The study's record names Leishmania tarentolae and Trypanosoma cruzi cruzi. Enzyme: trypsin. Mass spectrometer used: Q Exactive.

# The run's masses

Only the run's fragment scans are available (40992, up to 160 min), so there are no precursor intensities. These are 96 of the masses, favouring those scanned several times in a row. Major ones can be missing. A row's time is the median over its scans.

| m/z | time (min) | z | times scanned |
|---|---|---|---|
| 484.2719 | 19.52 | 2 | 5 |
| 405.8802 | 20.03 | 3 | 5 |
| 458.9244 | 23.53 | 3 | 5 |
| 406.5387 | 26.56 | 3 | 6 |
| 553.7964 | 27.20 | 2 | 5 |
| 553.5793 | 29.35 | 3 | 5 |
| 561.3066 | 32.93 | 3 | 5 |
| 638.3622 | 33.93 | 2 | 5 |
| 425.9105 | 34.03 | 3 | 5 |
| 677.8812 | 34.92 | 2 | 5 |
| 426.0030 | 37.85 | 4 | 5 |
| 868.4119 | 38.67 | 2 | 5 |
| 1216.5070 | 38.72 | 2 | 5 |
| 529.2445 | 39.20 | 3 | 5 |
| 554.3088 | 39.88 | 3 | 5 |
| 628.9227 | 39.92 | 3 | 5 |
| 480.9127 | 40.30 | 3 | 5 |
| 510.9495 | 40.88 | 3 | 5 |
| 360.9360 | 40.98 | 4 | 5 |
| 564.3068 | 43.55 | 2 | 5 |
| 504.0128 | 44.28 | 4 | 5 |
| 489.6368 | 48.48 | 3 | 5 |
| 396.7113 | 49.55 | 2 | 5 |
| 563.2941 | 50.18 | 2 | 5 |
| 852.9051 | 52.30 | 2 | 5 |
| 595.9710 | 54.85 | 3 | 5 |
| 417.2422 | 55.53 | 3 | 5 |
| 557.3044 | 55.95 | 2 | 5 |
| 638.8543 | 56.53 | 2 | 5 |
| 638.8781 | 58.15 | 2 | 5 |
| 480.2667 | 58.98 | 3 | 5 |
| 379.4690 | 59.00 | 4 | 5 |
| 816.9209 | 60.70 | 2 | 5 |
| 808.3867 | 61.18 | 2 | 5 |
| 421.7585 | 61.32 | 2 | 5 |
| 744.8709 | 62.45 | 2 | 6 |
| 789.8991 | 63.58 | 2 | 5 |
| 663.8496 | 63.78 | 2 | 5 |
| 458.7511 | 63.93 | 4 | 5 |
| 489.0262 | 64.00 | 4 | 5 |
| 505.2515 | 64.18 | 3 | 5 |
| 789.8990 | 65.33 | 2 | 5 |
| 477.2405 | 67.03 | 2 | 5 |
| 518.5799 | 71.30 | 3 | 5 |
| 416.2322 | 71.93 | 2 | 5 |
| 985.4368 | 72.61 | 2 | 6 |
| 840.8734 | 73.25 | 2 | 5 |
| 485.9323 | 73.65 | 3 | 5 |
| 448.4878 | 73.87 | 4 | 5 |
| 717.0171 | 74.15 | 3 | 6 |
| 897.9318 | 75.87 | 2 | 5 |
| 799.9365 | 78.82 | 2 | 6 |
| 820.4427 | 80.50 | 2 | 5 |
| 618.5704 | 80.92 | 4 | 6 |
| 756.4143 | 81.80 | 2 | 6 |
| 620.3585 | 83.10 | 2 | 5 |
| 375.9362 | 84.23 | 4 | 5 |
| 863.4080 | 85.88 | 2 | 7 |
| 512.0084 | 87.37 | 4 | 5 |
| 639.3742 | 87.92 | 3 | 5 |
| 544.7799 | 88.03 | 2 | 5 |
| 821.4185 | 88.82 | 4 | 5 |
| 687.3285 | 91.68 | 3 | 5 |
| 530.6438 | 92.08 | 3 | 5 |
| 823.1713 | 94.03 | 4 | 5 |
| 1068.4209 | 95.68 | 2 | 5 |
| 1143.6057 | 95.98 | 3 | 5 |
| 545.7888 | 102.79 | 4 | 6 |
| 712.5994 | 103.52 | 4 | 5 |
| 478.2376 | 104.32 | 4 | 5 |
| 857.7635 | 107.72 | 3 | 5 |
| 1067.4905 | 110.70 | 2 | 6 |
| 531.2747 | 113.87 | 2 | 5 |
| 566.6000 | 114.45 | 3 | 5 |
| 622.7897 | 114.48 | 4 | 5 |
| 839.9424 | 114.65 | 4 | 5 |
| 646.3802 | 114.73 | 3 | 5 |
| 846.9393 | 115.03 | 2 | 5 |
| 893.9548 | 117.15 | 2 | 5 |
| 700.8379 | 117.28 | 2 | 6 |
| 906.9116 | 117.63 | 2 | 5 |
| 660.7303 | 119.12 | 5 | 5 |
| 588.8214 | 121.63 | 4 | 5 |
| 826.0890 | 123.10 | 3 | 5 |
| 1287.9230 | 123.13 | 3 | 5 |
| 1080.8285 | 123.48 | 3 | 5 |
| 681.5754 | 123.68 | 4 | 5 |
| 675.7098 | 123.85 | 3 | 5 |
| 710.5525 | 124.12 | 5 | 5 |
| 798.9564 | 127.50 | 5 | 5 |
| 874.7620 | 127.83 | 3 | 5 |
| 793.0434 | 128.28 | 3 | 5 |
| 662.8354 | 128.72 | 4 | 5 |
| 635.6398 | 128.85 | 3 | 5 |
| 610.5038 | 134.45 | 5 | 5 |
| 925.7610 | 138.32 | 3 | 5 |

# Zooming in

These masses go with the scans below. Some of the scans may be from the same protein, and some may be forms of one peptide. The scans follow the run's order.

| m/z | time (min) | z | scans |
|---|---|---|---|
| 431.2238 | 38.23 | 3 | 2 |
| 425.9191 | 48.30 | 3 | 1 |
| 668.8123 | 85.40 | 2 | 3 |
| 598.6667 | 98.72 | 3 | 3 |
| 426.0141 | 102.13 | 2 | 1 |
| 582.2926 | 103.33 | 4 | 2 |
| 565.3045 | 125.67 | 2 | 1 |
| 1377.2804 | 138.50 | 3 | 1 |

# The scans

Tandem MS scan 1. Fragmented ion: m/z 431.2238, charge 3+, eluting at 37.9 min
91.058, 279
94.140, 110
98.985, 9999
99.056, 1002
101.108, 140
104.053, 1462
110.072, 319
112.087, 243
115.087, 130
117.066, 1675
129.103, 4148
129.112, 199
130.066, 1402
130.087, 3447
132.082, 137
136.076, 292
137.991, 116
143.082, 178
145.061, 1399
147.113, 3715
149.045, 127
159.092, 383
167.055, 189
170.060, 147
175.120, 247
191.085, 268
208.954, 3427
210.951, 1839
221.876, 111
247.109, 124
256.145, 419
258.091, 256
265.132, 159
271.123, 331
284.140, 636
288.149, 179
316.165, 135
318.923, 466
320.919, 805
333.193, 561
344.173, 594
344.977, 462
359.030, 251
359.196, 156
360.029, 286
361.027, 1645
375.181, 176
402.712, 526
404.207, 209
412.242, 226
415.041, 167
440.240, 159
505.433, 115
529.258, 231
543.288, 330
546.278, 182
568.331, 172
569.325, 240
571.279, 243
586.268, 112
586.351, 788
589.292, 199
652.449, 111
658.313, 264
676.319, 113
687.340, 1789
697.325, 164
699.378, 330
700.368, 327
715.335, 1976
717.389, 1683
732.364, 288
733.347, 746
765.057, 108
Annotated peaks: -
ID: no peptide assigned

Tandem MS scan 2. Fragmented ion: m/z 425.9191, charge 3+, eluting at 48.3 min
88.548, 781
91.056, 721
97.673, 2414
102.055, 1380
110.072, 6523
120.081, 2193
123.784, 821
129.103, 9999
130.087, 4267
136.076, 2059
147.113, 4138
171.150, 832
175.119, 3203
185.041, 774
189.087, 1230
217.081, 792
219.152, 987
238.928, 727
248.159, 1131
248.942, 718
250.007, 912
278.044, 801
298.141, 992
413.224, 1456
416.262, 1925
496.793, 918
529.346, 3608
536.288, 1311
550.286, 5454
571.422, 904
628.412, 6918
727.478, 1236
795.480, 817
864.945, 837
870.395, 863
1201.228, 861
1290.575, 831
Annotated peaks: -
ID: unidentified
Some peaks fit a peptide that may have been co-isolated: RQQHVVLLQR, 3+, precursor 426.26. Ions: y1 175.119, b3 413.224, y3 416.262, y4 529.346, b4 550.286, y5 628.412, y6 727.478

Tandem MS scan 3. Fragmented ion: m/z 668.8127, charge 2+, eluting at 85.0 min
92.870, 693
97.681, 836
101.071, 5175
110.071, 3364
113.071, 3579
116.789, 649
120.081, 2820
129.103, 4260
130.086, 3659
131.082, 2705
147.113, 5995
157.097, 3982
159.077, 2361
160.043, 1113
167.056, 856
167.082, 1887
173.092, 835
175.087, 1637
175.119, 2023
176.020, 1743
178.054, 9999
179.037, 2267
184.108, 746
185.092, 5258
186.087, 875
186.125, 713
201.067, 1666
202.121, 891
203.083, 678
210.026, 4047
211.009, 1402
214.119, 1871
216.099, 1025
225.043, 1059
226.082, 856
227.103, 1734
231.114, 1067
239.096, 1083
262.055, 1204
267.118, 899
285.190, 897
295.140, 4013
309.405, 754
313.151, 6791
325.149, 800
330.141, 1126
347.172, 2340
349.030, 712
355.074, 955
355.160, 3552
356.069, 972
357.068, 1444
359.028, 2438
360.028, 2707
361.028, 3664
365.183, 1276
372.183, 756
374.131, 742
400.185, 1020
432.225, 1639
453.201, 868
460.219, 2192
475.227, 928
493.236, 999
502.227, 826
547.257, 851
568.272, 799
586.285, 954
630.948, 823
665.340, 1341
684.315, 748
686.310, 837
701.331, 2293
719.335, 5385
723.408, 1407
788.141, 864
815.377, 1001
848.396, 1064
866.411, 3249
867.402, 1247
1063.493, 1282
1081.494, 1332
Annotated peaks: -
ID: unknown

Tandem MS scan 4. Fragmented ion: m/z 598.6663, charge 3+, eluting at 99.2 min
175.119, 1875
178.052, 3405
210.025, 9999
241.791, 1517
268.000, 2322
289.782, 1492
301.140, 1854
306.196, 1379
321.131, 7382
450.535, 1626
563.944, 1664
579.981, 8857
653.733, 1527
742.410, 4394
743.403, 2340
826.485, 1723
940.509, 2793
Annotated peaks: -
ID: no peptide assigned

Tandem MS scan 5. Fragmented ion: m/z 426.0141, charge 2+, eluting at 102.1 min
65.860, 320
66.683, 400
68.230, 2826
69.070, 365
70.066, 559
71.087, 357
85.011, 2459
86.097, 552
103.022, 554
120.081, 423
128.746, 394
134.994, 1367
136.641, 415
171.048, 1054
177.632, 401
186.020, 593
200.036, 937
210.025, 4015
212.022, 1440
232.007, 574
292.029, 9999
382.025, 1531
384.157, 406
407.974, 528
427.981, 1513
Annotated peaks: -
ID: unknown

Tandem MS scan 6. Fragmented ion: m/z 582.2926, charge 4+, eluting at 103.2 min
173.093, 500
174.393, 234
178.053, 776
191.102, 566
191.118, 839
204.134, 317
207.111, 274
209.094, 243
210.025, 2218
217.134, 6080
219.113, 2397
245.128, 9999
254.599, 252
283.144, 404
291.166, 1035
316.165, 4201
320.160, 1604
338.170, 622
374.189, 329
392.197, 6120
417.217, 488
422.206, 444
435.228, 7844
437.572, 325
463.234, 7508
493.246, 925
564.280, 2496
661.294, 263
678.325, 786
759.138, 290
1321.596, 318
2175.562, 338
Annotated peaks: -
ID: unknown
Some peaks fit a peptide that may have been co-isolated: FYQHRPSLASVDTFNAAMSGK, 4+, precursor 582.54. Ions: y2 204.134, y3 291.166, y4 422.206, y5 493.246, y6 564.280, y7 678.325

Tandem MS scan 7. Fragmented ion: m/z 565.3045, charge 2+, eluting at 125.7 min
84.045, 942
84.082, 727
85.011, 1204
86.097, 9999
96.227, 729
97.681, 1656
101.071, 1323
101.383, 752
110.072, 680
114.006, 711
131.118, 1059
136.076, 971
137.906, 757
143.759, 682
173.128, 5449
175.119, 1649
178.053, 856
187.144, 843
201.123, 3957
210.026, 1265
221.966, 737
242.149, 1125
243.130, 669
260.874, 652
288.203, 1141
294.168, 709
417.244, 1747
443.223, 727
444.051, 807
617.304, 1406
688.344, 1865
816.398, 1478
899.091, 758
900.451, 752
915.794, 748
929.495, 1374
Annotated peaks:
86.097  immonium L/I
173.128  a2
175.119  y1
201.123  b2
288.203  y2
816.398  y7
929.495  y8
ID: SLLPC(+57.02)SPSLR [50%]; alternatively anything else [50%]

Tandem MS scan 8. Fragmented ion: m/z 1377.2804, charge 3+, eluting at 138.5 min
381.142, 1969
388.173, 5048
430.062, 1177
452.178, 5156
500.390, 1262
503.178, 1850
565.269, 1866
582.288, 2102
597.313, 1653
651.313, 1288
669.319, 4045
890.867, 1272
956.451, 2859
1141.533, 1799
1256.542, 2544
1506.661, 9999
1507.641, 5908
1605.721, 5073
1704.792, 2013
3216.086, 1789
Annotated peaks: -
ID: unassigned

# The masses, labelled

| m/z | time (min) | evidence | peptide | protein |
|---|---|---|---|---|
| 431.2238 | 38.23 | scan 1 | unlabelled | - |
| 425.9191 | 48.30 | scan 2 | unlabelled | - |
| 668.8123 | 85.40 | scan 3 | unlabelled | - |
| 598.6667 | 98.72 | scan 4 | unlabelled | - |
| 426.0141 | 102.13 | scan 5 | unlabelled | - |
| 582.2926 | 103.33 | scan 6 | unlabelled | - |
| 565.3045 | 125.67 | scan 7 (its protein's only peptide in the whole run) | SLLPC(+57.02)SPSLR (uncertain) | Uncharacterized protein (A0A640KD30), if the peptide is right (rests on one peptide) |
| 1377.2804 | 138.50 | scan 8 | unlabelled | - |